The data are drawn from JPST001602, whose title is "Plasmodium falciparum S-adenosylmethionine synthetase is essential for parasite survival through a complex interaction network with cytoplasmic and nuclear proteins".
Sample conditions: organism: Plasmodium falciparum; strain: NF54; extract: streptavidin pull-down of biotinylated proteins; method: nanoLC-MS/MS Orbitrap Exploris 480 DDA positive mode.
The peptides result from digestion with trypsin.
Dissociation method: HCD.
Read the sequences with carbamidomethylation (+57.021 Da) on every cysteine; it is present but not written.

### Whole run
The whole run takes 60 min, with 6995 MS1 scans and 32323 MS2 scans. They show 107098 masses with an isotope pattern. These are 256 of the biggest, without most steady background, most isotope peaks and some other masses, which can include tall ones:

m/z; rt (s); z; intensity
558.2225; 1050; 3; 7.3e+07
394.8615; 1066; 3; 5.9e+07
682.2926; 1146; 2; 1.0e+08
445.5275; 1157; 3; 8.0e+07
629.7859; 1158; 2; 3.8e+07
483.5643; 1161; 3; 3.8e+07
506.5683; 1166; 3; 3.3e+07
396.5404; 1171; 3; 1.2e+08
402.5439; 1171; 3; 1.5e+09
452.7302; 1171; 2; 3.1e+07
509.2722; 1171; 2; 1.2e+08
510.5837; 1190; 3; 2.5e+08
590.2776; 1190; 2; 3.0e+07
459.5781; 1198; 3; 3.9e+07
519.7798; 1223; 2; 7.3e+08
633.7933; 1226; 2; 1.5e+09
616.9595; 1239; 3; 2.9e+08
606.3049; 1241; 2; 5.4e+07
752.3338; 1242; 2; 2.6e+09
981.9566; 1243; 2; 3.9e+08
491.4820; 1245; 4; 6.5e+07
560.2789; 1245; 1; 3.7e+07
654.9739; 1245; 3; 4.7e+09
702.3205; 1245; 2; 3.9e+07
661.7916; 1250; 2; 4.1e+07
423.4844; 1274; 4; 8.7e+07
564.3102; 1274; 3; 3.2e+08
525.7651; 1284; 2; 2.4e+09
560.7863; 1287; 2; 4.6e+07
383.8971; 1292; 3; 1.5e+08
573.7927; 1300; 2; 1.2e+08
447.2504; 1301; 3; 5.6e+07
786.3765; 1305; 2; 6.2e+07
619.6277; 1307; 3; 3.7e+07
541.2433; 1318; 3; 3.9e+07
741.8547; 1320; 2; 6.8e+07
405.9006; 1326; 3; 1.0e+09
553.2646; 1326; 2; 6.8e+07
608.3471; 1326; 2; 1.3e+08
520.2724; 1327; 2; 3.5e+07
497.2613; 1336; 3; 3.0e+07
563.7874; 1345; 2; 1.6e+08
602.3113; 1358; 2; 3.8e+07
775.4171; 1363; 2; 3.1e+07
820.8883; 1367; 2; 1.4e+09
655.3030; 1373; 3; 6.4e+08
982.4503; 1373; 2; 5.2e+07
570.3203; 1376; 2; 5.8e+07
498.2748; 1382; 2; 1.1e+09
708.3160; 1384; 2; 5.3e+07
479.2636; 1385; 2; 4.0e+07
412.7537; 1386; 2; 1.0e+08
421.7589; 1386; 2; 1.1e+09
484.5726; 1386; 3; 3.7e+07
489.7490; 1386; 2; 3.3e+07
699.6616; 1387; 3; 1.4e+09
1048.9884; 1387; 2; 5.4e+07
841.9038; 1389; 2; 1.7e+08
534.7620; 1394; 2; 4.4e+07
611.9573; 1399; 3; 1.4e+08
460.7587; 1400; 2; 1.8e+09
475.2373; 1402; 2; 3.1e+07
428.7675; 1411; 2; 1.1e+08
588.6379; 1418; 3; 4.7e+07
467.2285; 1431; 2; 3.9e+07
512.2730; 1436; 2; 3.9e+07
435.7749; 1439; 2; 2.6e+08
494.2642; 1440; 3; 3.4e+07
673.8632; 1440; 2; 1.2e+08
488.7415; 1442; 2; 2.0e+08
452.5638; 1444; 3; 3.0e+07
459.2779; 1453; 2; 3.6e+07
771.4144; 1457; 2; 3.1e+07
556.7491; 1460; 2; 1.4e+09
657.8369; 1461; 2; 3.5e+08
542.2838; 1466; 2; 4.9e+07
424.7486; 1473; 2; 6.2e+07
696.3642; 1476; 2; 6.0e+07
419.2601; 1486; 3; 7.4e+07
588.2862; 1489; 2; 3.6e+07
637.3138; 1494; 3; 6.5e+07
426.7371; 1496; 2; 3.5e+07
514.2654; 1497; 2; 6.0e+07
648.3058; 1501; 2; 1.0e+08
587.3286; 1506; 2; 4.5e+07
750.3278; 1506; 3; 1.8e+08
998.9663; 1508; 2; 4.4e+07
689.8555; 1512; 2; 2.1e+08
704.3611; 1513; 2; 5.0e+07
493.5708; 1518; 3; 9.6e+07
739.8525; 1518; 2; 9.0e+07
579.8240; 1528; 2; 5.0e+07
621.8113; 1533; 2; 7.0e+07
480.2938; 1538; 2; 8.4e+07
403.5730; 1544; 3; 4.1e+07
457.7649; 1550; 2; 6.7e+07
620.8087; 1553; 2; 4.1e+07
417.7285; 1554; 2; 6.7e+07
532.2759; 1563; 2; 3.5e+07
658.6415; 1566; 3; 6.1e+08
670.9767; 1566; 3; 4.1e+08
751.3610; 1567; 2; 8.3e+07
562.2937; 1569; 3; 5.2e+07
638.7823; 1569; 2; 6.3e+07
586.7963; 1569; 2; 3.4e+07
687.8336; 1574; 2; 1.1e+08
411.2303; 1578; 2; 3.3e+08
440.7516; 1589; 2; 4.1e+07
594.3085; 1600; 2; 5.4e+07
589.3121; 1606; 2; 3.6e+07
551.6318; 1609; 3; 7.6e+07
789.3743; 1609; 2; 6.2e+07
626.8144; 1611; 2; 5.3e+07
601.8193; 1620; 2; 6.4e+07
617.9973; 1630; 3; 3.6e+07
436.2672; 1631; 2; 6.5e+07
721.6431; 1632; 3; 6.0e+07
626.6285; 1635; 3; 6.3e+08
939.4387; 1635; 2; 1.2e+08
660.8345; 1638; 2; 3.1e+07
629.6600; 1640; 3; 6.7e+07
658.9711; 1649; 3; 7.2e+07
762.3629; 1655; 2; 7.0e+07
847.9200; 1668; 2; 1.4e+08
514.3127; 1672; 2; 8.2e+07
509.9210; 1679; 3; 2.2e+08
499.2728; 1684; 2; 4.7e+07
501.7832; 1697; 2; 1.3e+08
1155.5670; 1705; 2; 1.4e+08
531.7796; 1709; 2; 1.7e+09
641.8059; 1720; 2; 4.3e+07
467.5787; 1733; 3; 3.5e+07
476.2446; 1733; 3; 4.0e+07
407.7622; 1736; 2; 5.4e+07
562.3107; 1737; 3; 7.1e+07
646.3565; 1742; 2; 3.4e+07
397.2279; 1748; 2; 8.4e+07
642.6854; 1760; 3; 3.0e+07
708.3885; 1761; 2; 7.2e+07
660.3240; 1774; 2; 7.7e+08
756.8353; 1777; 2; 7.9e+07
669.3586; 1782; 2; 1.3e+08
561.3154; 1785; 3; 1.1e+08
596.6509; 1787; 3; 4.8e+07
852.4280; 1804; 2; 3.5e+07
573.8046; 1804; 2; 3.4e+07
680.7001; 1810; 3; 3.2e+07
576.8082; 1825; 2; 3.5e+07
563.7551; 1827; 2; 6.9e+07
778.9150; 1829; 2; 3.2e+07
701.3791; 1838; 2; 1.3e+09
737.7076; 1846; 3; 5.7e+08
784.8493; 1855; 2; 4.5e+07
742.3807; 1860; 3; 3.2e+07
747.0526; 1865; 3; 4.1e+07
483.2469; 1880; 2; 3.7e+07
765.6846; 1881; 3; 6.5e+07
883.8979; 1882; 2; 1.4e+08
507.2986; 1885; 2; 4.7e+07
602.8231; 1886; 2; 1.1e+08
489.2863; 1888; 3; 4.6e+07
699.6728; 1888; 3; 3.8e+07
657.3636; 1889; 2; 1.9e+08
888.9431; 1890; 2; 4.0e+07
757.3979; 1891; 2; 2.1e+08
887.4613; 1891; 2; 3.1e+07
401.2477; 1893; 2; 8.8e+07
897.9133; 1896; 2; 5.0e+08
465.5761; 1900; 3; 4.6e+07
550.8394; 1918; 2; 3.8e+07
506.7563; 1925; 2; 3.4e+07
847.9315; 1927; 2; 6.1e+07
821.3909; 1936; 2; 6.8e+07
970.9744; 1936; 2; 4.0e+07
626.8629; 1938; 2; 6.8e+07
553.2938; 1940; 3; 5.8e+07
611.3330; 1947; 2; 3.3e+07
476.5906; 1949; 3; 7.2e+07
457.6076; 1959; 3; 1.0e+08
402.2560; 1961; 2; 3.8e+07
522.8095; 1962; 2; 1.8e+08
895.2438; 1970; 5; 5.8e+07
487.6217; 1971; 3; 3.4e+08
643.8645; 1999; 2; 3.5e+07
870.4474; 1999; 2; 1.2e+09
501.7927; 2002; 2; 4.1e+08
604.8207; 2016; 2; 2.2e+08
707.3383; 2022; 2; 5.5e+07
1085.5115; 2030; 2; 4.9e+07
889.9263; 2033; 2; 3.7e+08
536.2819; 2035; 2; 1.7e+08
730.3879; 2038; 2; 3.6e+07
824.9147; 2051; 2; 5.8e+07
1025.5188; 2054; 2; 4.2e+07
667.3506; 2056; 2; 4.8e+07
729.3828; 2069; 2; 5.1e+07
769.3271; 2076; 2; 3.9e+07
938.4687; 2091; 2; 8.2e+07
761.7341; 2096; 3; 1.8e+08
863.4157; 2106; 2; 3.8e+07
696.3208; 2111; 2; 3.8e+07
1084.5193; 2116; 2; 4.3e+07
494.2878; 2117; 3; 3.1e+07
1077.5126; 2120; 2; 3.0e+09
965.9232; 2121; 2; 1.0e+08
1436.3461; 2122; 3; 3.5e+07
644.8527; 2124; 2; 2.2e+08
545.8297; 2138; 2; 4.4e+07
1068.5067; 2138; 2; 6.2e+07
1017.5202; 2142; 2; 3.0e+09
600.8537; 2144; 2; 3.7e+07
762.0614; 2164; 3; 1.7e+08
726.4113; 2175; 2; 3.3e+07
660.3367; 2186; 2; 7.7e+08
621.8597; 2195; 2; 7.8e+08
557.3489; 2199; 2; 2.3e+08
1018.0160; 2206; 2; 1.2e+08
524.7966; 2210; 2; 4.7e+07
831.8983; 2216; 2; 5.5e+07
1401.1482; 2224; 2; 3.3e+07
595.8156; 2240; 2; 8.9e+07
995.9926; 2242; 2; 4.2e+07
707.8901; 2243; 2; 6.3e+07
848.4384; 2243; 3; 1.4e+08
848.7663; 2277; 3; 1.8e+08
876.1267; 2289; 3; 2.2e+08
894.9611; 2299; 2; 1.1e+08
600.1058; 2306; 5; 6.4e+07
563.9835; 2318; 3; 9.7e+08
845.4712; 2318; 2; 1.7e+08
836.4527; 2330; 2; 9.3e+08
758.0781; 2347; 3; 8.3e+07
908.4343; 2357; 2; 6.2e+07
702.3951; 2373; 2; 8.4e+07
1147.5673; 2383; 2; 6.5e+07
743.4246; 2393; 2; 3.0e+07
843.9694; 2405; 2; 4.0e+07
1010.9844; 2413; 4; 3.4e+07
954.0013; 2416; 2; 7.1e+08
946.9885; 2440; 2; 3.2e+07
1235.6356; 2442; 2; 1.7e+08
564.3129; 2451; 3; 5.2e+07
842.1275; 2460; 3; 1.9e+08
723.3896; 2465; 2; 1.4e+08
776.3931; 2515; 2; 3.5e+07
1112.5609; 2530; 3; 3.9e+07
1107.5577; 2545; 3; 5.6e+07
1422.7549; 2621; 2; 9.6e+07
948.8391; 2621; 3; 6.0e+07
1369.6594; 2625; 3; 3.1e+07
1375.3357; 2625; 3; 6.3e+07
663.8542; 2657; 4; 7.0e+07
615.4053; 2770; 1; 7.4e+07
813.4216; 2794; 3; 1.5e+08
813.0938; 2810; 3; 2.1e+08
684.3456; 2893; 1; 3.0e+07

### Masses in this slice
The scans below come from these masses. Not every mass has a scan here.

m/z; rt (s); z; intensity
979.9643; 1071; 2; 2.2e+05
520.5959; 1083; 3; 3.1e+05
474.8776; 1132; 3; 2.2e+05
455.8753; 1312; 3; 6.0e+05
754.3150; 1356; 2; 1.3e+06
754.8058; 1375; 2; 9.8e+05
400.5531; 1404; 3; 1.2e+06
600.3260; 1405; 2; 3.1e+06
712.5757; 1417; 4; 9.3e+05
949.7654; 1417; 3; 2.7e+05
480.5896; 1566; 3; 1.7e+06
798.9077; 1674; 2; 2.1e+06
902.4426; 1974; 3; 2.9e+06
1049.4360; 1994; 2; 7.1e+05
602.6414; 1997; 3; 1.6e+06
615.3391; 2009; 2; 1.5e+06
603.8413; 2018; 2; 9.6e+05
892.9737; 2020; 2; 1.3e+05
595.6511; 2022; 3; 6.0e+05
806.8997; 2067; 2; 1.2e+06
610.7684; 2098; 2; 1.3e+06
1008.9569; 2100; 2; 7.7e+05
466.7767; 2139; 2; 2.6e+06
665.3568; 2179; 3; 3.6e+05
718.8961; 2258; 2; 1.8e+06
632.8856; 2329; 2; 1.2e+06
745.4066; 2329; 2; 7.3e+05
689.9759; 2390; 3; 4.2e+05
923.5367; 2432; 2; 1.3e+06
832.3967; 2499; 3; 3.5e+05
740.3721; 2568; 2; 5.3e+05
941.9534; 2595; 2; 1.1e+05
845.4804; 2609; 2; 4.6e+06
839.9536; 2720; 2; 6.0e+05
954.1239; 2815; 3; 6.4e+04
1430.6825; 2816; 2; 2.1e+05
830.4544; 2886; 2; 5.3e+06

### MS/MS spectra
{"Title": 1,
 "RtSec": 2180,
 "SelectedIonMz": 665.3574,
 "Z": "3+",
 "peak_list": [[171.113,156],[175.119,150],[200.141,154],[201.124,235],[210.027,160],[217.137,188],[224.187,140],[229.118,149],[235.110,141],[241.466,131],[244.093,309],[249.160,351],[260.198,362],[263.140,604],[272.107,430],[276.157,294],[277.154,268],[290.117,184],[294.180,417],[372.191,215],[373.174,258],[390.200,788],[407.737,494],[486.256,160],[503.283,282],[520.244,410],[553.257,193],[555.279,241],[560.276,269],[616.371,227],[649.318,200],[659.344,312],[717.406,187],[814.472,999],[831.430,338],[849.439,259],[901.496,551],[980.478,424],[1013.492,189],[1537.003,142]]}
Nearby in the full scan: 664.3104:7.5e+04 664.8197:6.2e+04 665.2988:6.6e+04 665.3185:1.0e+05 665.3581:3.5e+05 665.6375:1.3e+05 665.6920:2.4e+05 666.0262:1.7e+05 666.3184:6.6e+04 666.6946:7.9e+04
Identified fragments: {"int(IS)": 201.124, "int(NE)": 244.093, "int(YI-CO)": 249.160, "y2": 260.198, "int(YI)": 277.154, "y7 2+": 407.737, "b4": 486.256, "y4": 503.283, "int(PTINE)": 555.279, "y5": 616.371, "b5": 649.318, "parent-H2O 3+": 659.344, "y6": 717.406, "y7": 814.472, "b7-H2O": 831.430, "b7": 849.439, "y8": 901.496, "b8": 980.478}
Peptide call: DKIEYISMLSPTINEIK [firm, 98%]

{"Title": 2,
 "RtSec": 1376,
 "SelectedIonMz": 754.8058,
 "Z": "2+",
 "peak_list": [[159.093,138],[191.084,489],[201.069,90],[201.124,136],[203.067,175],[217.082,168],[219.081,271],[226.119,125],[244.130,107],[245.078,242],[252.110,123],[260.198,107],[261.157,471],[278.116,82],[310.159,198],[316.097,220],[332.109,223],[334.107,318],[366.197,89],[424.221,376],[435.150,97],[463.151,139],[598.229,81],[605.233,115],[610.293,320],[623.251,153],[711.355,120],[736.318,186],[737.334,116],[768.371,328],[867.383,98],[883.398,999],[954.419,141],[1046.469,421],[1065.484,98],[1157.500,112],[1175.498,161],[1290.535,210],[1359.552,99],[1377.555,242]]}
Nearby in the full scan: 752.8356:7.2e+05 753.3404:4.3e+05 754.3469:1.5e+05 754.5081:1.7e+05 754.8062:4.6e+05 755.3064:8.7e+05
Identified fragments: {"immonium W": 159.093, "a2": 191.084, "b2-H2O": 201.069, "int(SD)": 203.067, "int(DE-CO)": 217.082, "b2": 219.081, "y2-NH3": 244.130, "int(DE)": 245.078, "y2": 261.157, "int(YN)": 278.116, "b3-H2O": 316.097, "int(SDE)": 332.109, "b3": 334.107, "y3": 424.221, "b4": 463.151, "y4": 610.293, "y5": 711.355, "y6": 768.371, "y7": 883.398, "y8": 1046.469, "y9-H2O": 1157.500, "y9": 1175.498, "y10": 1290.535, "y11-H2O": 1359.552, "y11": 1377.555}
Peptide call: MSDEYN[Deamidated]GTWYNK [firm, 99%]

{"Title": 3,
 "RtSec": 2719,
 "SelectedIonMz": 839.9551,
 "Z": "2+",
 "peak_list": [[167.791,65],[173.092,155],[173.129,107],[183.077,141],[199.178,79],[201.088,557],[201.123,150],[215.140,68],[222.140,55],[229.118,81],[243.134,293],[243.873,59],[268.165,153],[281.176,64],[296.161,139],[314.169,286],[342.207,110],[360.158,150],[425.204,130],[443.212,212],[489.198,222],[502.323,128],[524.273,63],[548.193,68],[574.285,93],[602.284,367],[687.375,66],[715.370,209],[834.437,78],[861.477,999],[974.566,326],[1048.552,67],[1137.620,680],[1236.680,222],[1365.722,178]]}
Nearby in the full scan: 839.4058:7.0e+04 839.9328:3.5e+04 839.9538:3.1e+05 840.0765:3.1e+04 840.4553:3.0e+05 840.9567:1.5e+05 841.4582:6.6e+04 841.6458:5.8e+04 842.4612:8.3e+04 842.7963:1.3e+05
Identified fragments: {"a2": 173.092, "b2-H2O": 183.077, "b2": 201.088, "int(EV-CO)": 201.123, "int(IE-CO)": 215.140, "int(EV)": 229.118, "int(IE)": 243.134, "b3-H2O": 296.161, "b3": 314.169, "int(PFD)": 360.158, "b4-H2O": 425.204, "b4": 443.212, "int(PFDE)": 489.198, "y4": 502.323, "b5-H2O": 524.273, "int(PFDEI)": 602.284, "y7": 861.477, "y8": 974.566, "y9": 1137.620, "y10": 1236.680, "y11": 1365.722}
Peptide call: EAIEVYLPFDEILK [firm, 99%]

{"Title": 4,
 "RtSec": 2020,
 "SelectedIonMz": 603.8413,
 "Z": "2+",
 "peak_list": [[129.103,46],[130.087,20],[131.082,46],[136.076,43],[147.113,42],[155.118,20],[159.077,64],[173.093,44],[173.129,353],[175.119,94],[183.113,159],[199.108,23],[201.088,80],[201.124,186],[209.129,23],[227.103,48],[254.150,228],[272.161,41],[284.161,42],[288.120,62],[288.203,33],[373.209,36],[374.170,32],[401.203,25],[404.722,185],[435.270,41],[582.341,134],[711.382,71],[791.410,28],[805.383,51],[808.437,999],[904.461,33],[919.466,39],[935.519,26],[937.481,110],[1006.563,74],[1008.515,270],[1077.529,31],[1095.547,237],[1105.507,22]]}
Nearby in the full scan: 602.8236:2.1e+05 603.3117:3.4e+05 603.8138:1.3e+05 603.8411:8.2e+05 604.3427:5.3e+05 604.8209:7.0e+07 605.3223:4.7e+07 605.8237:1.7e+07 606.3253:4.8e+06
Identified fragments: {"y1-H2O": 129.103, "y1-NH3": 130.087, "y1": 147.113, "a2": 173.129, "b2-H2O": 183.113, "b2": 201.124, "b3-H2O": 254.150, "b3": 272.161, "int(ASE)": 288.120, "y8": 935.519, "y9": 1006.563}
Peptide call: TVASEFVNVLK [good, 90%]
Apparently also in the isolation window: LSAEPEFFIR, 2+, precursor 604.82. Ions: y1 175.119, y2 288.203, b4 401.203, y3 435.270, y4 582.341, y5 711.382, y6 808.437, y7 937.481, y8 1008.515, y9 1095.547

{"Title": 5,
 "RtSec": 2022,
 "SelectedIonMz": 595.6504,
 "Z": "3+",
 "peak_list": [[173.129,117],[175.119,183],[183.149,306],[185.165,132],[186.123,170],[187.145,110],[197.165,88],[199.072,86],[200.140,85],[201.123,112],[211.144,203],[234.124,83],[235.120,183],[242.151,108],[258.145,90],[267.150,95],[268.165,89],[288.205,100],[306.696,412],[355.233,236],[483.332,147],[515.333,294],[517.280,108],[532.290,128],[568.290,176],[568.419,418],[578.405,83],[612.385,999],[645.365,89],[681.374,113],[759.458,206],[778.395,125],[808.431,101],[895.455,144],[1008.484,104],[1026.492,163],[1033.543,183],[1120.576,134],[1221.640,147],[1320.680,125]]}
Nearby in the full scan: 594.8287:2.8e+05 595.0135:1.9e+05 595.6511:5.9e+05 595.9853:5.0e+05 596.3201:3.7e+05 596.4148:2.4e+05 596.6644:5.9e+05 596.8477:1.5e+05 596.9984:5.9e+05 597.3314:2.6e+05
Identified fragments: {"y1": 175.119, "b2": 235.120, "int(PGI)": 268.165, "y6 2+": 306.696, "y5": 515.333, "b5": 568.290, "y6": 612.385, "b6": 681.374, "y7": 759.458, "b7-H2O": 778.395, "b9-H2O": 1008.484, "b9": 1026.492}
Peptide call: HPYVAIDTEFPGIVAR [good, 90%]

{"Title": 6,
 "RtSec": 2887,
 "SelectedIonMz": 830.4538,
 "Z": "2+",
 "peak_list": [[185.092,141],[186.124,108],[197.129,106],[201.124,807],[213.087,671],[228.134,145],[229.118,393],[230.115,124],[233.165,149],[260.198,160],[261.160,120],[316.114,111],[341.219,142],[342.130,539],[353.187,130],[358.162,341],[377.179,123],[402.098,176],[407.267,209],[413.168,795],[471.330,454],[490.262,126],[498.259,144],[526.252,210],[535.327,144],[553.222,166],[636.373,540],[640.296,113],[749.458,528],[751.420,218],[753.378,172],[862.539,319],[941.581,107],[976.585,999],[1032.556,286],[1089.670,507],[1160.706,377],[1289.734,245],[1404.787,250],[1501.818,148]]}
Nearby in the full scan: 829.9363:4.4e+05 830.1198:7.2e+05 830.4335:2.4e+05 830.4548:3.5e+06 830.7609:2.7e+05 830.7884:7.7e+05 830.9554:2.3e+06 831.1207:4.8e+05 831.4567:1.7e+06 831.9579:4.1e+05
Identified fragments: {"int(PD-CO)": 185.092, "int(PD)": 213.087, "a3": 228.134, "int(TQ)": 230.115, "int(FL-CO)": 233.165, "y2": 260.198, "int(FL)": 261.160, "int(DEA)": 316.114, "int(INL)": 341.219, "int(PDE)": 342.130, "y3": 407.267, "int(PDEA)": 413.168, "int(PDEAI)": 526.252, "y4": 535.327, "b6-H2O": 553.222, "y5": 636.373, "int(PDEAIN)": 640.296, "y6": 749.458, "y13 2+": 751.420, "y7": 862.539, "y8": 976.585, "y9": 1089.670, "y10": 1160.706, "y12": 1404.787, "y13": 1501.818}
Peptide call: GTPDEAINLITQFLK [firm, 99%]

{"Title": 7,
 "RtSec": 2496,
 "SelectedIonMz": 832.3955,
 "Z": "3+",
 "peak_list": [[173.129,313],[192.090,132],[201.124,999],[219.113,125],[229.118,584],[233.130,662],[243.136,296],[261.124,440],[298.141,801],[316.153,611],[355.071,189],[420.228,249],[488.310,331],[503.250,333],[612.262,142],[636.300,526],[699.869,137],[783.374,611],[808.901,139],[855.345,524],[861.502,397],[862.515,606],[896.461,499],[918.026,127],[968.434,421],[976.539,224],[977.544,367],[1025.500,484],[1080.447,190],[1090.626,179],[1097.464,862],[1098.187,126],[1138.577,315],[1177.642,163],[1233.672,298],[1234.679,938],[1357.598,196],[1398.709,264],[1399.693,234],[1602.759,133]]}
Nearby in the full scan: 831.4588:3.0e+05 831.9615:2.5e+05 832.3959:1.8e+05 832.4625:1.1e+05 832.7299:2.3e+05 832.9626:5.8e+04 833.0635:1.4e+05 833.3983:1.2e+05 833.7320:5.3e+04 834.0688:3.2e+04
Identified fragments: {"y3": 420.228, "int(LEPY)": 503.250, "b5": 612.262, "y5": 636.300, "y6": 783.374, "b7": 855.345, "y7": 896.461, "b8": 968.434, "y8": 1025.500, "b9-NH3": 1080.447, "b9": 1097.464, "y9": 1138.577, "b11": 1357.598, "y11": 1398.709}
Peptide call: NTQHMNELEPYLELFSECIK [firm, 99%]
Apparently also in the isolation window: DLSIGSIDPYIVELK, 2+, precursor 831.46. Ions: b2 229.118, b3 316.153, y4 488.310, y8 976.539, y11 1233.672

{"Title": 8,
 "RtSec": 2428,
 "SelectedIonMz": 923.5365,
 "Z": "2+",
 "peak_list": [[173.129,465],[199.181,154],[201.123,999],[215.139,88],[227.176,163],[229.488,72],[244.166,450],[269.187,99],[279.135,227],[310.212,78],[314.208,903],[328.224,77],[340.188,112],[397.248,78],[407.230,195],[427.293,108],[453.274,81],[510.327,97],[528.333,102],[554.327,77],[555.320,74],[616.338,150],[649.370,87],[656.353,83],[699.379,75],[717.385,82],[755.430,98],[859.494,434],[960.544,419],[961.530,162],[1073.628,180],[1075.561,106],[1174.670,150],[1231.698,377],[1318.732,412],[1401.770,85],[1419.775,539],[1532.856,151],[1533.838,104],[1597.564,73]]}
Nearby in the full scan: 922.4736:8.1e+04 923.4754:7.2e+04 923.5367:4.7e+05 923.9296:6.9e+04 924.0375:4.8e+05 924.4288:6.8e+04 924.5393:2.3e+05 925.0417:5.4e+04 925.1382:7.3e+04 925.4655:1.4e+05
Identified fragments: {"a2": 173.129, "int(II-CO)": 199.181, "b2": 201.123, "int(LT)": 215.139, "int(II)": 227.176, "y2": 244.166, "int(ILT-H2O)": 310.212, "b3": 314.208, "int(ILT)": 328.224, "int(PLE)": 340.188, "y3": 407.230, "b4": 427.293, "int(PLEL)": 453.274, "b5-H2O": 510.327, "b5": 528.333, "int(PLELY)": 616.338, "b8-H2O": 755.430, "y7": 859.494, "y8": 960.544, "y9": 1073.628, "y10": 1174.670, "y11": 1231.698, "y12": 1318.732, "y13-H2O": 1401.770, "y13": 1419.775, "y14": 1532.856}
Peptide call: SIILTSGTITPLELYPK [firm, 99%]

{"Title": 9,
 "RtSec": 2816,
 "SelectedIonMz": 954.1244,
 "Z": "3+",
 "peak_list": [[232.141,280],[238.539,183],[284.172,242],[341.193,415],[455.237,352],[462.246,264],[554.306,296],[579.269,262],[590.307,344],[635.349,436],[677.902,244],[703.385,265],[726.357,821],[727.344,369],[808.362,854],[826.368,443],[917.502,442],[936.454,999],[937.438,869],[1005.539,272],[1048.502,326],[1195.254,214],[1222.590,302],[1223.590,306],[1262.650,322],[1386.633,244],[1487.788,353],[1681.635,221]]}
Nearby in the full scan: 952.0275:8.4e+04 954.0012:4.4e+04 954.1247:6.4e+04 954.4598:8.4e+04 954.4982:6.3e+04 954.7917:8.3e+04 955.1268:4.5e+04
Identified fragments: {"y2": 232.141, "y4": 462.246, "y5": 590.307, "y6": 703.385, "y8": 917.502, "y11": 1222.590, "y11 M+1": 1223.590}
Peptide call: GTSVYNINIGDFDELSSMDVLQMVGR [tentative, 60%]

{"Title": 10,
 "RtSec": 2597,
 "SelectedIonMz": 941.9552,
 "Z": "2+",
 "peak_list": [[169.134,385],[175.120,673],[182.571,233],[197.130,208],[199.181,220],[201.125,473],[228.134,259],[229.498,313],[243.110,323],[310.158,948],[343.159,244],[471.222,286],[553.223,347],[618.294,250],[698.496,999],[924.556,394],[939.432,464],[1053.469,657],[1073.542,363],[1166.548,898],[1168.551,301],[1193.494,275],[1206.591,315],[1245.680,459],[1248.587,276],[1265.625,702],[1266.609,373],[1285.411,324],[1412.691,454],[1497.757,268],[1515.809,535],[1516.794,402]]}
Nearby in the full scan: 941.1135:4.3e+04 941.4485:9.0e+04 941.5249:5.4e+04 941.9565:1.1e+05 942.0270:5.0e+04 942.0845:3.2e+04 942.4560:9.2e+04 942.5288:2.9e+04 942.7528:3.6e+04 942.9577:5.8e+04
Identified fragments: {"y1": 175.120, "a2": 201.125, "int(IN)": 228.134, "int(NQ)": 243.110, "b3": 343.159, "b4": 471.222, "y4": 553.223, "b5": 618.294, "y7": 939.432, "y8": 1053.469, "y9": 1166.548, "y10-NH3": 1248.587, "y10": 1265.625, "y11": 1412.691}
Peptide call: DINQFVLNSWICMSR [firm, 99%]

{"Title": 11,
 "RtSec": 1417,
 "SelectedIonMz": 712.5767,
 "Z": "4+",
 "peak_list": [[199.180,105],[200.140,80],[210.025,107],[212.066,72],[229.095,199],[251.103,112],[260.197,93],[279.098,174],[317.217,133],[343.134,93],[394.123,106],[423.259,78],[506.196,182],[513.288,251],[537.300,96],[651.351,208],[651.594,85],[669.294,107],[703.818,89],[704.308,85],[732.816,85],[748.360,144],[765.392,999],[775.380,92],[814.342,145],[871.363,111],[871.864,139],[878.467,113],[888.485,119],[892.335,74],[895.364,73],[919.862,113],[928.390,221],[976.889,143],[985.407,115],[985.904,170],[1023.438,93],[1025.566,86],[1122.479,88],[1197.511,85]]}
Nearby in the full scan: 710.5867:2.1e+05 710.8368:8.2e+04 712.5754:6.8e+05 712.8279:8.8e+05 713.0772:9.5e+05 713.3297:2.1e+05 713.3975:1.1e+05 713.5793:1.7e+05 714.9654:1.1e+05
Identified fragments: {"int(NN)": 229.095, "a2": 251.103, "y2": 260.197, "b2": 279.098, "int(NNN)": 343.134, "b3": 394.123, "y3": 423.259, "int(NNNY)": 506.196, "y4": 537.300, "y5": 651.351, "y6-NH3": 748.360, "y6": 765.392, "b13 2+": 814.342, "b14 2+": 871.363, "b14 2+ M+1": 871.864, "y7": 878.467, "b15-NH3 2+": 919.862, "b15 2+": 928.390, "b16-NH3 2+": 976.889, "b16 2+": 985.407, "b16 2+ M+1": 985.904, "b8": 1023.438, "b9": 1122.479}
Peptide call: YDDEEDKKVENFDNNNINNNYLK [firm, 99%]

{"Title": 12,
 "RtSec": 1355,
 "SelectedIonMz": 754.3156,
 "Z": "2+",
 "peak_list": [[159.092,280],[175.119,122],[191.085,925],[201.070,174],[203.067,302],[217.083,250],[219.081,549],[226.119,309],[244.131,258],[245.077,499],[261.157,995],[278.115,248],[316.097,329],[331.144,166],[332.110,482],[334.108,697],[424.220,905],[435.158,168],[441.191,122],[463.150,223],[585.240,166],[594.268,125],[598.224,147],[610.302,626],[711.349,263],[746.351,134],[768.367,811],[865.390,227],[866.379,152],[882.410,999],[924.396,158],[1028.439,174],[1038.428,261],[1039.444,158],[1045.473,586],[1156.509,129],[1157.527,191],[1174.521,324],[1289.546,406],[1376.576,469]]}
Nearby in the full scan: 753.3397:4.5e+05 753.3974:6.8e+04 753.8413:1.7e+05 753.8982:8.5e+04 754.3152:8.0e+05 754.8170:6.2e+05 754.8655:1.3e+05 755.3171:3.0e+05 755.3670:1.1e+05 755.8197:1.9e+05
Relative to scan 2, this peptide measures about 0.98 Da lighter. Shared peaks include scan 2's b2, b3, b4, y2, y3, y4, y5 and y6. Moved by the same mass: scan 2's y7 to 882.410, y8 to 1045.473, y9 to 1174.521, y10 to 1289.546, y11 to 1376.576.
Identified fragments: {"immonium W": 159.092, "a2": 191.085, "b2-H2O": 201.070, "int(SD)": 203.067, "int(DE-CO)": 217.083, "b2": 219.081, "y2-NH3": 244.131, "int(DE)": 245.077, "y2": 261.157, "int(YN)": 278.115, "b3-H2O": 316.097, "int(SDE)": 332.110, "b3": 334.108, "y3": 424.220, "a4": 435.158, "b4": 463.150, "y4": 610.302, "y5": 711.349, "y6": 768.367, "y7-NH3": 865.390, "y7": 882.410, "y8": 1045.473, "y9-H2O": 1156.509, "y9": 1174.521, "y10": 1289.546, "y11": 1376.576}
Peptide call: MSDEYNGTWYNK [firm, 99%]

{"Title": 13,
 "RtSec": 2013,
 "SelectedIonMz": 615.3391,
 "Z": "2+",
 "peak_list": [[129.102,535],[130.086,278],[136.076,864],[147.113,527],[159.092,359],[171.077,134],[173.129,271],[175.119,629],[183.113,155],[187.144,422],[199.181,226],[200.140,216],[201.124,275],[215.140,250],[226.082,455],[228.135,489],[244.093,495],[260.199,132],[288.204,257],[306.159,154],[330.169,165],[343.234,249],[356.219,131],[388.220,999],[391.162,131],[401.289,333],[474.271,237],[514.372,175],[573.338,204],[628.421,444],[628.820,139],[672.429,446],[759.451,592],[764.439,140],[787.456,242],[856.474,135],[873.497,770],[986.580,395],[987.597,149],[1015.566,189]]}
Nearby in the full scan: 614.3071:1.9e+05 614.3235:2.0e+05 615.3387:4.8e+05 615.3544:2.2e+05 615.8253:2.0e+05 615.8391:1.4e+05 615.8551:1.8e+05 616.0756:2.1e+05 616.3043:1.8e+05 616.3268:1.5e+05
Identified fragments: {"y1": 175.119, "b2-H2O": 226.082, "b2": 244.093, "y2": 288.204, "y3": 401.289, "y4": 514.372, "y5": 628.421, "y6": 759.451, "y7-NH3": 856.474, "y7": 873.497, "y8": 986.580}
Peptide call: ENLNMNILIR [firm, 99%]

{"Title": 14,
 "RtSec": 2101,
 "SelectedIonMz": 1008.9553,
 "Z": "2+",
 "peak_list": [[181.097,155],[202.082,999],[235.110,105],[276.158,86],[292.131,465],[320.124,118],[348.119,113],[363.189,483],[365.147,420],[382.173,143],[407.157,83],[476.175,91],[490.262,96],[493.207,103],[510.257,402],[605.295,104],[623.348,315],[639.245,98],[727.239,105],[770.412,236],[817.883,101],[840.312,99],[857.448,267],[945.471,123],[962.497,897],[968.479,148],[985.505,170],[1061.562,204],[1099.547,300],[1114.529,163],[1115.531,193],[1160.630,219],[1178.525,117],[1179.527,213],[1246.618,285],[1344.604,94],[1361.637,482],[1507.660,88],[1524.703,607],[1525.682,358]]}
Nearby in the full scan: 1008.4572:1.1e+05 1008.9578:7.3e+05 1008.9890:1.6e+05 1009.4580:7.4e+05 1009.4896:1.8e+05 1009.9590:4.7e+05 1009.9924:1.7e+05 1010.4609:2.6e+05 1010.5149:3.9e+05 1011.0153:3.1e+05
Identified fragments: {"b2": 202.082, "int(SF)": 235.110, "y2": 276.158, "int(YQ)": 292.131, "b3-NH3": 348.119, "y3": 363.189, "b3": 365.147, "int(QYD)": 407.157, "b4-NH3": 476.175, "b4": 493.207, "y4": 510.257, "y5": 623.348, "b5-NH3": 639.245, "y6": 770.412, "y13-H2O 2+": 817.883, "y7": 857.448, "y8-NH3": 968.479, "y8": 985.505, "y9": 1099.547, "y10": 1246.618, "y11-NH3": 1344.604, "y11": 1361.637, "b12": 1507.660, "y12": 1524.703}
Peptide call: SNYQYDFNQSFLFSEK [firm, 99%]

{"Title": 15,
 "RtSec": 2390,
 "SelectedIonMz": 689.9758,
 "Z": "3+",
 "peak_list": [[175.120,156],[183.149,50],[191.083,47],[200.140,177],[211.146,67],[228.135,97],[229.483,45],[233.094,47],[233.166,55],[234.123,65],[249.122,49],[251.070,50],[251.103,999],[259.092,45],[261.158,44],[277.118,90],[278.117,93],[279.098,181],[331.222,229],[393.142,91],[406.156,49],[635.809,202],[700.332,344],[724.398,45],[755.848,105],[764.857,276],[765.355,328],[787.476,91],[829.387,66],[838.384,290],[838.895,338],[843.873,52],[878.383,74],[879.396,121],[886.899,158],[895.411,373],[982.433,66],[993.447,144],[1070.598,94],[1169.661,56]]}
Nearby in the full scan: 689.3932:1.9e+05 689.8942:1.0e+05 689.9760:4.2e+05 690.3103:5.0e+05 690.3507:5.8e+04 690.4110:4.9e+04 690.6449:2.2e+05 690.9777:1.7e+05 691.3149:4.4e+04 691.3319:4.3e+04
Identified fragments: {"y1": 175.120, "int(IN-CO)": 200.140, "int(IN)": 228.135, "int(FI-CO)": 233.166, "int(FE-CO)": 249.122, "a2": 251.103, "int(EE)": 259.092, "int(FI)": 261.158, "int(FE)": 277.118, "int(YN)": 278.117, "b2": 279.098, "y2": 331.222, "b3": 393.142, "y10 2+": 635.809, "y11 2+": 700.332, "y12-H2O 2+": 755.848, "y12 2+": 764.857, "y12 2+ M+1": 765.355, "y13-H2O 2+": 829.387, "y13 2+": 838.384, "y7-NH3": 879.396, "y14-NH3 2+": 886.899, "y14 2+": 895.411, "y8-NH3": 993.447}
Peptide call: DYNFEEFINSFESDRR [good, 90%]

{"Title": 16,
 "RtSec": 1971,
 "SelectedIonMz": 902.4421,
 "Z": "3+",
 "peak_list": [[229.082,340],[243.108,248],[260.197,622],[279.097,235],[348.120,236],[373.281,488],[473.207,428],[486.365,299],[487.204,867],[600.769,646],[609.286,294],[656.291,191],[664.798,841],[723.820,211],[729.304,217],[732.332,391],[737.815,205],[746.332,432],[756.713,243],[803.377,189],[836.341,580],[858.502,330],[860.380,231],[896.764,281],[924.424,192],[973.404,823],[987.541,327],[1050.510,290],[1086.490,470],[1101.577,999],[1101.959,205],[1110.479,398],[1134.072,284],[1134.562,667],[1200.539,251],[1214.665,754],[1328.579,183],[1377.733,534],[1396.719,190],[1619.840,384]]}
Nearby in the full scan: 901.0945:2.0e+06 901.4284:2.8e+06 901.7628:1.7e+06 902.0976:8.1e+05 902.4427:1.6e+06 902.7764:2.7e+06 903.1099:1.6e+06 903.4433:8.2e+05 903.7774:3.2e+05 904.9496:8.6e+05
Identified fragments: {"b2": 229.082, "int(NQ)": 243.108, "y2": 260.197, "y3": 373.281, "y4": 486.365, "b8 2+": 487.204, "b10 2+": 600.769, "b11-NH3 2+": 656.291, "b11 2+": 664.798, "b12-NH3 2+": 737.815, "b12 2+": 746.332, "b7": 836.341, "y7": 858.502, "parent-NH3 3+": 896.764, "b15 2+": 924.424, "b8": 973.404, "y8": 987.541, "b9": 1086.490, "y9": 1101.577, "b18-NH3 2+": 1101.959, "b18 2+": 1110.479, "b10": 1200.539, "y10": 1214.665, "b11": 1328.579, "y11": 1377.733, "y13": 1619.840}
Peptide call: [Acetyl]-GESDKYNHINQYLNENEEILLK [firm, 99%]

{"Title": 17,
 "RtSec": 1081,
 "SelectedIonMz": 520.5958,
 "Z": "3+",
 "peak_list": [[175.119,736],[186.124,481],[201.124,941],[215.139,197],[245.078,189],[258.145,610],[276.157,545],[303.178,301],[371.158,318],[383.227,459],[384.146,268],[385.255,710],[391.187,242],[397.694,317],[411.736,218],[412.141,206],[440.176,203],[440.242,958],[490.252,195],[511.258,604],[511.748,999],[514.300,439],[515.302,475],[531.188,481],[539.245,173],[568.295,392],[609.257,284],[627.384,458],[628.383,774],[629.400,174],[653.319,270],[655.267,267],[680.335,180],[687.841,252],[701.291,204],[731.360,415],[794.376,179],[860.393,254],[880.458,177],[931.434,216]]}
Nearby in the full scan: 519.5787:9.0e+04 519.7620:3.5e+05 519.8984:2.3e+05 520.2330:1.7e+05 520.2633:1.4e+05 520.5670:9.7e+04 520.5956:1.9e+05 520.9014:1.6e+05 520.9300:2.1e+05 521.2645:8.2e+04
Identified fragments: {"b2": 186.124, "y2-H2O": 258.145, "y2": 276.157, "y3": 391.187, "b7 2+": 397.694, "y4": 490.252, "y5": 653.319, "b6": 680.335, "y11 2+": 687.841, "b7": 794.376, "y7": 880.458}
Peptide call: GKLEDHNIYVDEK [firm, 99%]

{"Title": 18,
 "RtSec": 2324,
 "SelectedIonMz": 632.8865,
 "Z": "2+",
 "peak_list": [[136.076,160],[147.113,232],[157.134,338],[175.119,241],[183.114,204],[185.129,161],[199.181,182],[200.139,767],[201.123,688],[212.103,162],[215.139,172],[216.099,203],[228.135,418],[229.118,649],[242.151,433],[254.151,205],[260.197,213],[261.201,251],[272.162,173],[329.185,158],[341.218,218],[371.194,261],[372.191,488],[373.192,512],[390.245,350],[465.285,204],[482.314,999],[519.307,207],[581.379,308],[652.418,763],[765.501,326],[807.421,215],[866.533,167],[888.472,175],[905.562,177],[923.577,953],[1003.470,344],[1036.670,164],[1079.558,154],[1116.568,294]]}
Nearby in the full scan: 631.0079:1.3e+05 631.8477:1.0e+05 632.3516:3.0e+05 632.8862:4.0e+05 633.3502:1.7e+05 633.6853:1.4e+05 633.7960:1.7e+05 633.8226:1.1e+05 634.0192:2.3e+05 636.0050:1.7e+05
Identified fragments: {"int(IA-CO)": 157.134, "y1": 175.119, "int(IA)": 185.129, "a2": 201.123, "int(TI)": 215.139, "b2": 229.118, "int(IGT-H2O)": 254.151, "int(IGT)": 272.162, "y4-NH3": 465.285, "y4": 482.314, "y5": 581.379, "y6": 652.418, "y7": 765.501, "y8": 866.533, "y9-H2O": 905.562, "y9": 923.577, "y10": 1036.670}
Peptide call: DLIGTIAVPPLR [firm, 99%]

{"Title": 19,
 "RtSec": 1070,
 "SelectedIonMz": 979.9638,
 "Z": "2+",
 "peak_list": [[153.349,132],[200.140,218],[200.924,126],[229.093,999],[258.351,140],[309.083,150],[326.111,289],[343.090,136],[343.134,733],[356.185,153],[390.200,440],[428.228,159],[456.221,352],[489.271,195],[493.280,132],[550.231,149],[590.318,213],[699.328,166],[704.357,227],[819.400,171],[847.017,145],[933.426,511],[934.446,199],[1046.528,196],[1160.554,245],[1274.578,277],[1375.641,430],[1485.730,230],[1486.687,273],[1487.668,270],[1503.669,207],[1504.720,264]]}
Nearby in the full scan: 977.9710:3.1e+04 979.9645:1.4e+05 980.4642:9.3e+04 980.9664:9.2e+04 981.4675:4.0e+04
Identified fragments: {"b2": 229.093, "b3-NH3": 326.111, "b3": 343.134, "y3": 390.200, "a4": 428.228, "b4": 456.221, "y4": 489.271, "y5": 590.318, "y6": 704.357, "y7": 819.400, "y8": 933.426, "y9": 1046.528, "y10": 1160.554, "y11": 1274.578, "y12": 1375.641, "y13-NH3": 1486.687}
Peptide call: NNNIQTNNINDNTVNEK [firm, 99%]

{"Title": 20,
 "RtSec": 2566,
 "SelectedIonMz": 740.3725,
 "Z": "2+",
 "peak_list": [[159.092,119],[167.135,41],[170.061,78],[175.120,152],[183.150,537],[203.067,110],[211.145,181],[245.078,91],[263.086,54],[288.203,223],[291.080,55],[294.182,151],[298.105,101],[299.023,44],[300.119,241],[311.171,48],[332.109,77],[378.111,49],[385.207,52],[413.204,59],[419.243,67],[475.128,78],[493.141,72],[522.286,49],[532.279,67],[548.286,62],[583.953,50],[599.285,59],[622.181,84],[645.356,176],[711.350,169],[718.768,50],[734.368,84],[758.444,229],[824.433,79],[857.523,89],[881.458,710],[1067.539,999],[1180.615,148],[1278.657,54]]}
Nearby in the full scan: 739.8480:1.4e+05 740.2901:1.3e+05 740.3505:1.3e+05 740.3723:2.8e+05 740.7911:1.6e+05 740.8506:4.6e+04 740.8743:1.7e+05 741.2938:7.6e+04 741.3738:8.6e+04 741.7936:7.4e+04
Identified fragments: {"immonium W": 159.092, "y1": 175.120, "int(PI-CO)": 183.150, "b2": 203.067, "int(PI)": 211.145, "b3": 300.119, "a4": 385.207, "b4": 413.204, "y3": 419.243, "y4": 548.286, "b5": 599.285, "y5": 711.350, "y6": 824.433, "y7": 881.458, "y8": 1067.539, "y9": 1180.615}
Peptide call: SDPIWGLYEIMR [firm, 99%]

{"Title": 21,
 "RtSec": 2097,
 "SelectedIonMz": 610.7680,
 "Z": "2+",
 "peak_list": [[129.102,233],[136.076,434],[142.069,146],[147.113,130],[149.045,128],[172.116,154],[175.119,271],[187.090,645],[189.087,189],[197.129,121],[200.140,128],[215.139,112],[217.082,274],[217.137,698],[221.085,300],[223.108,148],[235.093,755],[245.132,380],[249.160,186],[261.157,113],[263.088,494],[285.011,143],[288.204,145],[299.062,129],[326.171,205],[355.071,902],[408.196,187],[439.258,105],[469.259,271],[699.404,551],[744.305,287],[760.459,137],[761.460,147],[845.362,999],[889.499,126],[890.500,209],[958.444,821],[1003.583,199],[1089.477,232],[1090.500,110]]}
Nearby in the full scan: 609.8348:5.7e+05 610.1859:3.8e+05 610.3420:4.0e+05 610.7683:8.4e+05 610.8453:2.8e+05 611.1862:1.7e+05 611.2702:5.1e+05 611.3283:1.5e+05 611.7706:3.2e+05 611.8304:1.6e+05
Identified fragments: {"y1": 175.119, "a2": 235.093, "b2": 263.088, "y3": 469.259, "y5": 744.305, "y6": 845.362, "y7": 958.444, "y8": 1089.477}
Peptide call: MMITCDFFR [firm, 99%]

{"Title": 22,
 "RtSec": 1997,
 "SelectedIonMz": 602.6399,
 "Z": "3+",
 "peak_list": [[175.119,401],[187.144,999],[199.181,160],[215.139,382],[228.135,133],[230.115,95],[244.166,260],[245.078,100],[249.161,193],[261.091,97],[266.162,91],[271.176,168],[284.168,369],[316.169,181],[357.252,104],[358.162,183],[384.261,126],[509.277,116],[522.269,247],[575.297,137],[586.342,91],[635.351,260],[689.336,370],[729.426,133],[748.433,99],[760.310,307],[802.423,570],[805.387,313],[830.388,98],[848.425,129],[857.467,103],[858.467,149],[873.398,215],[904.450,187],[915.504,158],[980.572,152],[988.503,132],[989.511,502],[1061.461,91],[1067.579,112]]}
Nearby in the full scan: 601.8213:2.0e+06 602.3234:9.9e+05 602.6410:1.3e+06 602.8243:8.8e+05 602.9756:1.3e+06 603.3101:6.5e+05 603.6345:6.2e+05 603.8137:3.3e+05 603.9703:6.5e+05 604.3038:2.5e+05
Identified fragments: {"a2": 230.115, "y2-H2O": 266.162, "y2": 284.168, "int(IED)": 358.162, "y4": 575.297, "y5": 689.336, "b6-H2O": 760.310, "y6": 802.423, "b13 2+": 830.388, "b7-H2O": 873.398, "y7": 915.504}
Peptide call: QEYIEDLIINYQHK [good, 90%]
Apparently also in the isolation window: LKDTDTEEELIEAFR, 3+, precursor 603.64. Ions: y1 175.119, y4 522.269, y5 635.351, y6 748.433, b9 1061.461

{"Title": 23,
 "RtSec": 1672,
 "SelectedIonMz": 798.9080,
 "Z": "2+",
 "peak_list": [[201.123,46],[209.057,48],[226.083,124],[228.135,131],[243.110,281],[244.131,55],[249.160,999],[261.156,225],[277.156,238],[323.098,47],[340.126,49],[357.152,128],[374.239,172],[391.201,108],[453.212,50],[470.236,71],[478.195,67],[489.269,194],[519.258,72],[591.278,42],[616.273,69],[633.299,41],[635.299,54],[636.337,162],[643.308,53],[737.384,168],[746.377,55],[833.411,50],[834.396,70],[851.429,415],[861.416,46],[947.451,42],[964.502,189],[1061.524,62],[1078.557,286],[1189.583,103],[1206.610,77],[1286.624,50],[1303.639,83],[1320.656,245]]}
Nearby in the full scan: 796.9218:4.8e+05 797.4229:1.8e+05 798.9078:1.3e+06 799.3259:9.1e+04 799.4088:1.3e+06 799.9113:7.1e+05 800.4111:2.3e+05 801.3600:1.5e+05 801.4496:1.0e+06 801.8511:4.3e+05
Identified fragments: {"int(IN)": 228.135, "int(NQ)": 243.110, "y2-NH3": 244.131, "a2": 249.160, "y2": 261.156, "b2": 277.156, "int(NQN)": 357.152, "y3": 374.239, "b3": 391.201, "int(INQN)": 470.236, "int(NTFD)": 478.195, "y4": 489.269, "b4": 519.258, "b5-NH3": 616.273, "b5": 633.299, "y5": 636.337, "y6": 737.384, "b6": 746.377, "y7-H2O": 833.411, "y7-NH3": 834.396, "y7": 851.429, "y8": 964.502, "y9-NH3": 1061.524, "y9": 1078.557, "y10-NH3": 1189.583, "y10": 1206.610, "y11-NH3": 1303.639, "y11": 1320.656}
Peptide call: YINQNINTFDLNK [firm, 99%]

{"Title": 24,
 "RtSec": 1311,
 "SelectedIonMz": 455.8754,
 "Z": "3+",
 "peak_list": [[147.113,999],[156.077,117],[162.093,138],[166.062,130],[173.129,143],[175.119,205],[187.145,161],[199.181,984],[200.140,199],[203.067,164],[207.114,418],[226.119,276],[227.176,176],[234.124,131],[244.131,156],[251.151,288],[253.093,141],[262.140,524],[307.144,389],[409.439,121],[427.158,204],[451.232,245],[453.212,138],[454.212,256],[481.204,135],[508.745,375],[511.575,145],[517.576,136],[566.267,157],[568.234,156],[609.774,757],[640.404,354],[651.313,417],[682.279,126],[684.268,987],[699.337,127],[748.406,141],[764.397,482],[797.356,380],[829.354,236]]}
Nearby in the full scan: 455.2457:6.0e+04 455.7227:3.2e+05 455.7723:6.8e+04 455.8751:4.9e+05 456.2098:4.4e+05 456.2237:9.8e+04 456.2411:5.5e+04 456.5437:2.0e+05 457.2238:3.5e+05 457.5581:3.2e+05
Identified fragments: {"y1": 147.113, "int(SD)": 203.067, "a2": 207.114, "y2-H2O": 244.131, "int(HL)": 251.151, "int(DH)": 253.093, "y2": 262.140, "y7 2+": 451.232, "int(DDHL)": 481.204, "y8 2+": 508.745, "y9 2+": 566.267, "y10 2+": 609.774, "y5": 651.313, "y6": 764.397, "b7": 829.354}
Peptide call: FSDDHLNFQDK [firm, 99%]

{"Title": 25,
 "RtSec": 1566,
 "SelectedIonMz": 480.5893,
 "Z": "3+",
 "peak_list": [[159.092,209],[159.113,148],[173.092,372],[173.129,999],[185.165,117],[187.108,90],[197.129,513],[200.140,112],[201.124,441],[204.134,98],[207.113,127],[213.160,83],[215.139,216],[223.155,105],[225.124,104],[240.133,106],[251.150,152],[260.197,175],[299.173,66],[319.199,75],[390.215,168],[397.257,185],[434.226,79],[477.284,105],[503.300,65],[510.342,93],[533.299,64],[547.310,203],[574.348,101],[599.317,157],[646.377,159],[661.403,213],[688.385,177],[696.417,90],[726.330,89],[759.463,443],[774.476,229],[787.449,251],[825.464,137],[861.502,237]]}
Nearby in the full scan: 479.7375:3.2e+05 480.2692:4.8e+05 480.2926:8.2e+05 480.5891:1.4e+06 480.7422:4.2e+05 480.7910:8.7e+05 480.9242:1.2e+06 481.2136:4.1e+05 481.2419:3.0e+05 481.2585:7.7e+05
Identified fragments: {"immonium W": 159.092, "a2": 215.139, "b2-H2O": 225.124, "y2": 260.197, "y3": 397.257, "y7 2+": 477.284, "y4": 510.342, "y9 2+": 599.317, "y5": 696.417, "b6-H2O": 726.330, "y6": 825.464}
Peptide call: ELDEKEWIHIK [firm, 99%]
Apparently also in the isolation window: TVLVIDTAK, 2+, precursor 480.29. Ions: b2 201.124, y3 319.199, y4 434.226, y5 547.310, y6 646.377, y7 759.463

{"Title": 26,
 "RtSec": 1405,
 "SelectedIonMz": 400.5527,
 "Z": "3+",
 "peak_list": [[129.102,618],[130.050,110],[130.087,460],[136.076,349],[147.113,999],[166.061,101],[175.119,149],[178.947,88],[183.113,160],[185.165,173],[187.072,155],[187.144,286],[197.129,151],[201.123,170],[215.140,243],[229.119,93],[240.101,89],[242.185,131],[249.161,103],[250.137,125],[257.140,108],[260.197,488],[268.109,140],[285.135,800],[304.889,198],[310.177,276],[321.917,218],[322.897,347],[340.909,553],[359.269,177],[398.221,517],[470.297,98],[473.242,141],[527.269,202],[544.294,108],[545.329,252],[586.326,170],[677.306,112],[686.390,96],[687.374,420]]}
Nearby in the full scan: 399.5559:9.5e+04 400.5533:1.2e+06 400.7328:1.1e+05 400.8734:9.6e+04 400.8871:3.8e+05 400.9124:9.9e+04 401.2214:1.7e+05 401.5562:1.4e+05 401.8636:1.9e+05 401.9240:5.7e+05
Identified fragments: {"y1-H2O": 129.102, "y1-NH3": 130.087, "y1": 147.113, "int(GE)": 187.072, "int(EV-CO)": 201.123, "int(EV)": 229.119, "y2-H2O": 242.185, "a2": 257.140, "y2": 260.197, "b2": 285.135, "y3": 359.269, "b3": 398.221, "y4-H2O": 470.297, "b4": 527.269, "y5": 545.329}
Peptide call: FHLEQGEVIK [firm, 99%]

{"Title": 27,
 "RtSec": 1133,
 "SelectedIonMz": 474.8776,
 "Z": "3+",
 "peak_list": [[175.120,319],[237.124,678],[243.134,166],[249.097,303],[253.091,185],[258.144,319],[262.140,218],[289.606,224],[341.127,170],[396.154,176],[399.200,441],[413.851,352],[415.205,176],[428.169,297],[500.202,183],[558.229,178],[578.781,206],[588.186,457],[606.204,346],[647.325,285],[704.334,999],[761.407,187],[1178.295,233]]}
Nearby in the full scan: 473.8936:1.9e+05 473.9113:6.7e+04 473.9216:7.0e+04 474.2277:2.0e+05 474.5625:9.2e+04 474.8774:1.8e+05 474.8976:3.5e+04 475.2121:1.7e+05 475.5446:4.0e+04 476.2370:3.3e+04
Identified fragments: {"int(SIG)": 258.144, "y2": 262.140, "b3-H2O": 341.127, "y3": 399.200, "b5-H2O": 588.186, "b5": 606.204, "y5": 647.325, "y6": 704.334}
Peptide call: CPTCSIGTFHDK [good, 90%]

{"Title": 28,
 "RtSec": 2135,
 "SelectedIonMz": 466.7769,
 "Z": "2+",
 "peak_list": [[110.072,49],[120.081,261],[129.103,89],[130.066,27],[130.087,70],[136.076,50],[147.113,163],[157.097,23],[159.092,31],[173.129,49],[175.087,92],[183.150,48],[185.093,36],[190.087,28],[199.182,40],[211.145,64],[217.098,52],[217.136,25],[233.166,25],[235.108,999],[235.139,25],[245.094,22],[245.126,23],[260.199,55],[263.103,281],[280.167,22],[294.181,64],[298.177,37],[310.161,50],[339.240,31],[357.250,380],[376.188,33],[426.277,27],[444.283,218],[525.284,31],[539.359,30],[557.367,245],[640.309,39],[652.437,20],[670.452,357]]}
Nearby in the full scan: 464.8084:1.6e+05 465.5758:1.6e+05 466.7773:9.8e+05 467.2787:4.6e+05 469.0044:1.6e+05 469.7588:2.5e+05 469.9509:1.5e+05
Identified fragments: {"immonium F": 120.081, "y1-H2O": 129.103, "y1-NH3": 130.087, "y1": 147.113, "int(SP-CO)": 157.097, "int(PL-CO)": 183.150, "int(SP)": 185.093, "int(PL)": 211.145, "a2": 235.108, "b2-H2O": 245.094, "y2": 260.199, "b2": 263.103, "int(LSP-H2O)": 280.167, "int(LSP)": 298.177, "y3-H2O": 339.240, "y3": 357.250, "b3": 376.188, "y4-H2O": 426.277, "y4": 444.283, "y5-H2O": 539.359, "y5": 557.367, "y6-H2O": 652.437, "y6": 670.452}
Peptide call: DFLLSPLK [firm, 99%]

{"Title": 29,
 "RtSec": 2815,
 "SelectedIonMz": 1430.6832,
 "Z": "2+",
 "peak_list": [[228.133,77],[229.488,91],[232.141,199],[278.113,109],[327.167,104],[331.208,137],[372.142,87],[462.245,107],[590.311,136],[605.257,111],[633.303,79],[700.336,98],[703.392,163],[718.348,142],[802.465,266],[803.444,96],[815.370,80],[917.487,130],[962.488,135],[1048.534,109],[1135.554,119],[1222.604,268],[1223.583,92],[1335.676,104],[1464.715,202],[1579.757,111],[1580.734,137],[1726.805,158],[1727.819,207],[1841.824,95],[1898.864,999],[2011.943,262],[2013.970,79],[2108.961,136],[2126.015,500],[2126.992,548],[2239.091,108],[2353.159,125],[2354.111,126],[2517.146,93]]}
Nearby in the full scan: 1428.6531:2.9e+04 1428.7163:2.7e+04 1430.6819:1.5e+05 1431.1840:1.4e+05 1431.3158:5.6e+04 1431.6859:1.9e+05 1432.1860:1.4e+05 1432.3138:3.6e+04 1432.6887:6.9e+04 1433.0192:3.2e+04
Identified fragments: {"int(NI)": 228.133, "y2": 232.141, "int(YN)": 278.113, "b4-H2O": 327.167, "y3": 331.208, "y4": 462.245, "y5": 590.311, "b6-NH3": 605.257, "y6": 703.392, "b7-NH3": 718.348, "y7": 802.465, "y8": 917.487, "b9": 962.488, "y9": 1048.534, "y10": 1135.554, "y11": 1222.604, "y12": 1335.676, "y13": 1464.715, "y14": 1579.757, "y15": 1726.805, "y15 M+1": 1727.819, "y16": 1841.824, "y17": 1898.864, "y18": 2011.943, "y19-NH3": 2108.961, "y19": 2126.015, "y20": 2239.091, "y21": 2353.159}
Peptide call: GTSVYNINIGDFDELSSMDVLQMVGR [firm, 99%]

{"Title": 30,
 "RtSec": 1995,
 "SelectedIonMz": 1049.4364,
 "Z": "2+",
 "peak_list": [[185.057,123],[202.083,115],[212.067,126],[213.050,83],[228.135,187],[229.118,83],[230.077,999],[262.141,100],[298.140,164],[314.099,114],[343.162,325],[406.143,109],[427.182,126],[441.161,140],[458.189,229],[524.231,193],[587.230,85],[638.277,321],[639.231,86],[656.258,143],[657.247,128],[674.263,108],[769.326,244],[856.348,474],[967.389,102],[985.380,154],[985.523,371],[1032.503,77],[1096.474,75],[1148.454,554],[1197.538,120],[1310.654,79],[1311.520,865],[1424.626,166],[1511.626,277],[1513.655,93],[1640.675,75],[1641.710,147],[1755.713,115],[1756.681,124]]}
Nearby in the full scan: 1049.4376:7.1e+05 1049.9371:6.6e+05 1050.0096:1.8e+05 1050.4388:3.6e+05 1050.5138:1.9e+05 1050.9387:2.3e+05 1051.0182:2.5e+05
Identified fragments: {"a2": 202.083, "b2-H2O": 212.067, "b2-NH3": 213.050, "int(NL)": 228.135, "int(LD)": 229.118, "b2": 230.077, "y2": 262.141, "b3": 343.162, "b4-NH3": 441.161, "b4": 458.189, "y4": 524.231, "b5": 587.230, "y5": 638.277, "y10 2+": 656.258, "b6-NH3": 657.247, "b6": 674.263, "y6": 769.326, "y7": 856.348, "y8-H2O": 967.389, "y8": 985.380, "y9": 1148.454, "y10": 1311.520, "y11": 1424.626, "y12": 1511.626, "y13": 1640.675, "y14": 1755.713}
Peptide call: DNLDESIYYESMNDFDK [firm, 99%]

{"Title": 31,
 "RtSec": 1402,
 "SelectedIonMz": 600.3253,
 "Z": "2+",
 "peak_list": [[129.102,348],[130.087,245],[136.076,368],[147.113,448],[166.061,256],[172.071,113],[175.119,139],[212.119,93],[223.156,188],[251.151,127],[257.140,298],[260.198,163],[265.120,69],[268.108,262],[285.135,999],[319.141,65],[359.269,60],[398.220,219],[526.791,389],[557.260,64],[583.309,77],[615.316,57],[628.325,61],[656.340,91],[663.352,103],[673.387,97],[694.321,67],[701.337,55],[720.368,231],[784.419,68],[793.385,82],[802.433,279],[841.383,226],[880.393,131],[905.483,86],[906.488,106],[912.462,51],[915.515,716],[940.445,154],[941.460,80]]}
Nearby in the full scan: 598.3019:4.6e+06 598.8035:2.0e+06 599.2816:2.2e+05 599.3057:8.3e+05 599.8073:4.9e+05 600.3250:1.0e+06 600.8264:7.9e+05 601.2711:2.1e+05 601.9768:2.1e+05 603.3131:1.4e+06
Same neutral mass as scan 26, at another charge and at about the same time. The peaks in common include scan 26's b2, b3, y1, y2 and y3.
Identified fragments: {"y1-H2O": 129.102, "y1-NH3": 130.087, "y1": 147.113, "int(HL-CO)": 223.156, "int(HL)": 251.151, "a2": 257.140, "y2": 260.198, "b2": 285.135, "y3": 359.269, "b3": 398.220, "y9 2+": 526.791, "y6": 673.387, "y7-H2O": 784.419, "y7": 802.433, "b7": 841.383, "a8": 912.462, "y8": 915.515, "b8": 940.445}
Peptide call: FHLEQGEVIK [firm, 99%]

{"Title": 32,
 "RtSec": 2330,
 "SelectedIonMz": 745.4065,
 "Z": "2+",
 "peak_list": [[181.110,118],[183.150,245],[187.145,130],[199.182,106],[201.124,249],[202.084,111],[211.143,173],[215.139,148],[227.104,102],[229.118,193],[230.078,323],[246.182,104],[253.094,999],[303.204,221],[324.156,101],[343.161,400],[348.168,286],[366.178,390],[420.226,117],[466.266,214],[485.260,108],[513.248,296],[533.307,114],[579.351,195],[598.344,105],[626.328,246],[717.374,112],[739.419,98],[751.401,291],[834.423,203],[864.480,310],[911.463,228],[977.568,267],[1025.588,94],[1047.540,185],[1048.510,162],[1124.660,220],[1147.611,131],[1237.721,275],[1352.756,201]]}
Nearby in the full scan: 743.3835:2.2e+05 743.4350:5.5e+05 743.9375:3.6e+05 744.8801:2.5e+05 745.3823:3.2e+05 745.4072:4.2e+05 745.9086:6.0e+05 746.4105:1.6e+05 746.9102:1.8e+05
Identified fragments: {"int(DL-CO)": 201.124, "int(DL)": 229.118, "y2": 246.182, "b2": 253.094, "y3": 303.204, "b3-H2O": 348.168, "b3": 366.178, "y4": 466.266, "b4": 513.248, "y5": 579.351, "b5": 626.328, "b6": 739.419, "y7": 751.401, "y8": 864.480, "b8": 911.463, "y9": 977.568, "y11": 1237.721, "y12": 1352.756}
Peptide call: HDLFLIGDLYGVK [firm, 99%]

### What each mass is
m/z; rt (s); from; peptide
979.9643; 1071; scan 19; NNNIQTNNINDNTVNEK
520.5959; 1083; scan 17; GKLEDHNIYVDEK
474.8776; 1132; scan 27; CPTCSIGTFHDK
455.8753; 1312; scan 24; FSDDHLNFQDK
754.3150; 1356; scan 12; MSDEYNGTWYNK
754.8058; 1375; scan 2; MSDEYN[Deamidated]GTWYNK
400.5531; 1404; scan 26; FHLEQGEVIK
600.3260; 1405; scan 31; FHLEQGEVIK
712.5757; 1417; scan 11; YDDEEDKKVENFDNNNINNNYLK
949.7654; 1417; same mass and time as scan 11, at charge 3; YDDEEDKKVENFDNNNINNNYLK
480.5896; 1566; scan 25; ELDEKEWIHIK
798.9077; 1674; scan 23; YINQNINTFDLNK
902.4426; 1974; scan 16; [Acetyl]-GESDKYNHINQYLNENEEILLK
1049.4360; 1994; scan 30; DNLDESIYYESMNDFDK
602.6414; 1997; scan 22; QEYIEDLIINYQHK
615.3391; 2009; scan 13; ENLNMNILIR
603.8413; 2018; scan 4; TVASEFVNVLK
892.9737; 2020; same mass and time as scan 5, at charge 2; HPYVAIDTEFPGIVAR
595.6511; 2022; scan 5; HPYVAIDTEFPGIVAR
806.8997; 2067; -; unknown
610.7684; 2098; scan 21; MMITCDFFR
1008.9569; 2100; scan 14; SNYQYDFNQSFLFSEK
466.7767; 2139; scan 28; DFLLSPLK
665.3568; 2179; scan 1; DKIEYISMLSPTINEIK
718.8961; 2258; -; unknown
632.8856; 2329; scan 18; DLIGTIAVPPLR
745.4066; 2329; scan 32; HDLFLIGDLYGVK
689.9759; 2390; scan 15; DYNFEEFINSFESDRR
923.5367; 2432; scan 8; SIILTSGTITPLELYPK
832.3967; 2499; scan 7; NTQHMNELEPYLELFSECIK
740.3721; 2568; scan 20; SDPIWGLYEIMR
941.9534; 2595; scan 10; DINQFVLNSWICMSR
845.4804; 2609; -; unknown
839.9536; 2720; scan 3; EAIEVYLPFDEILK
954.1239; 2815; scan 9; GTSVYNINIGDFDELSSMDVLQMVGR (uncertain)
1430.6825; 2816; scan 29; GTSVYNINIGDFDELSSMDVLQMVGR
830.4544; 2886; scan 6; GTPDEAINLITQFLK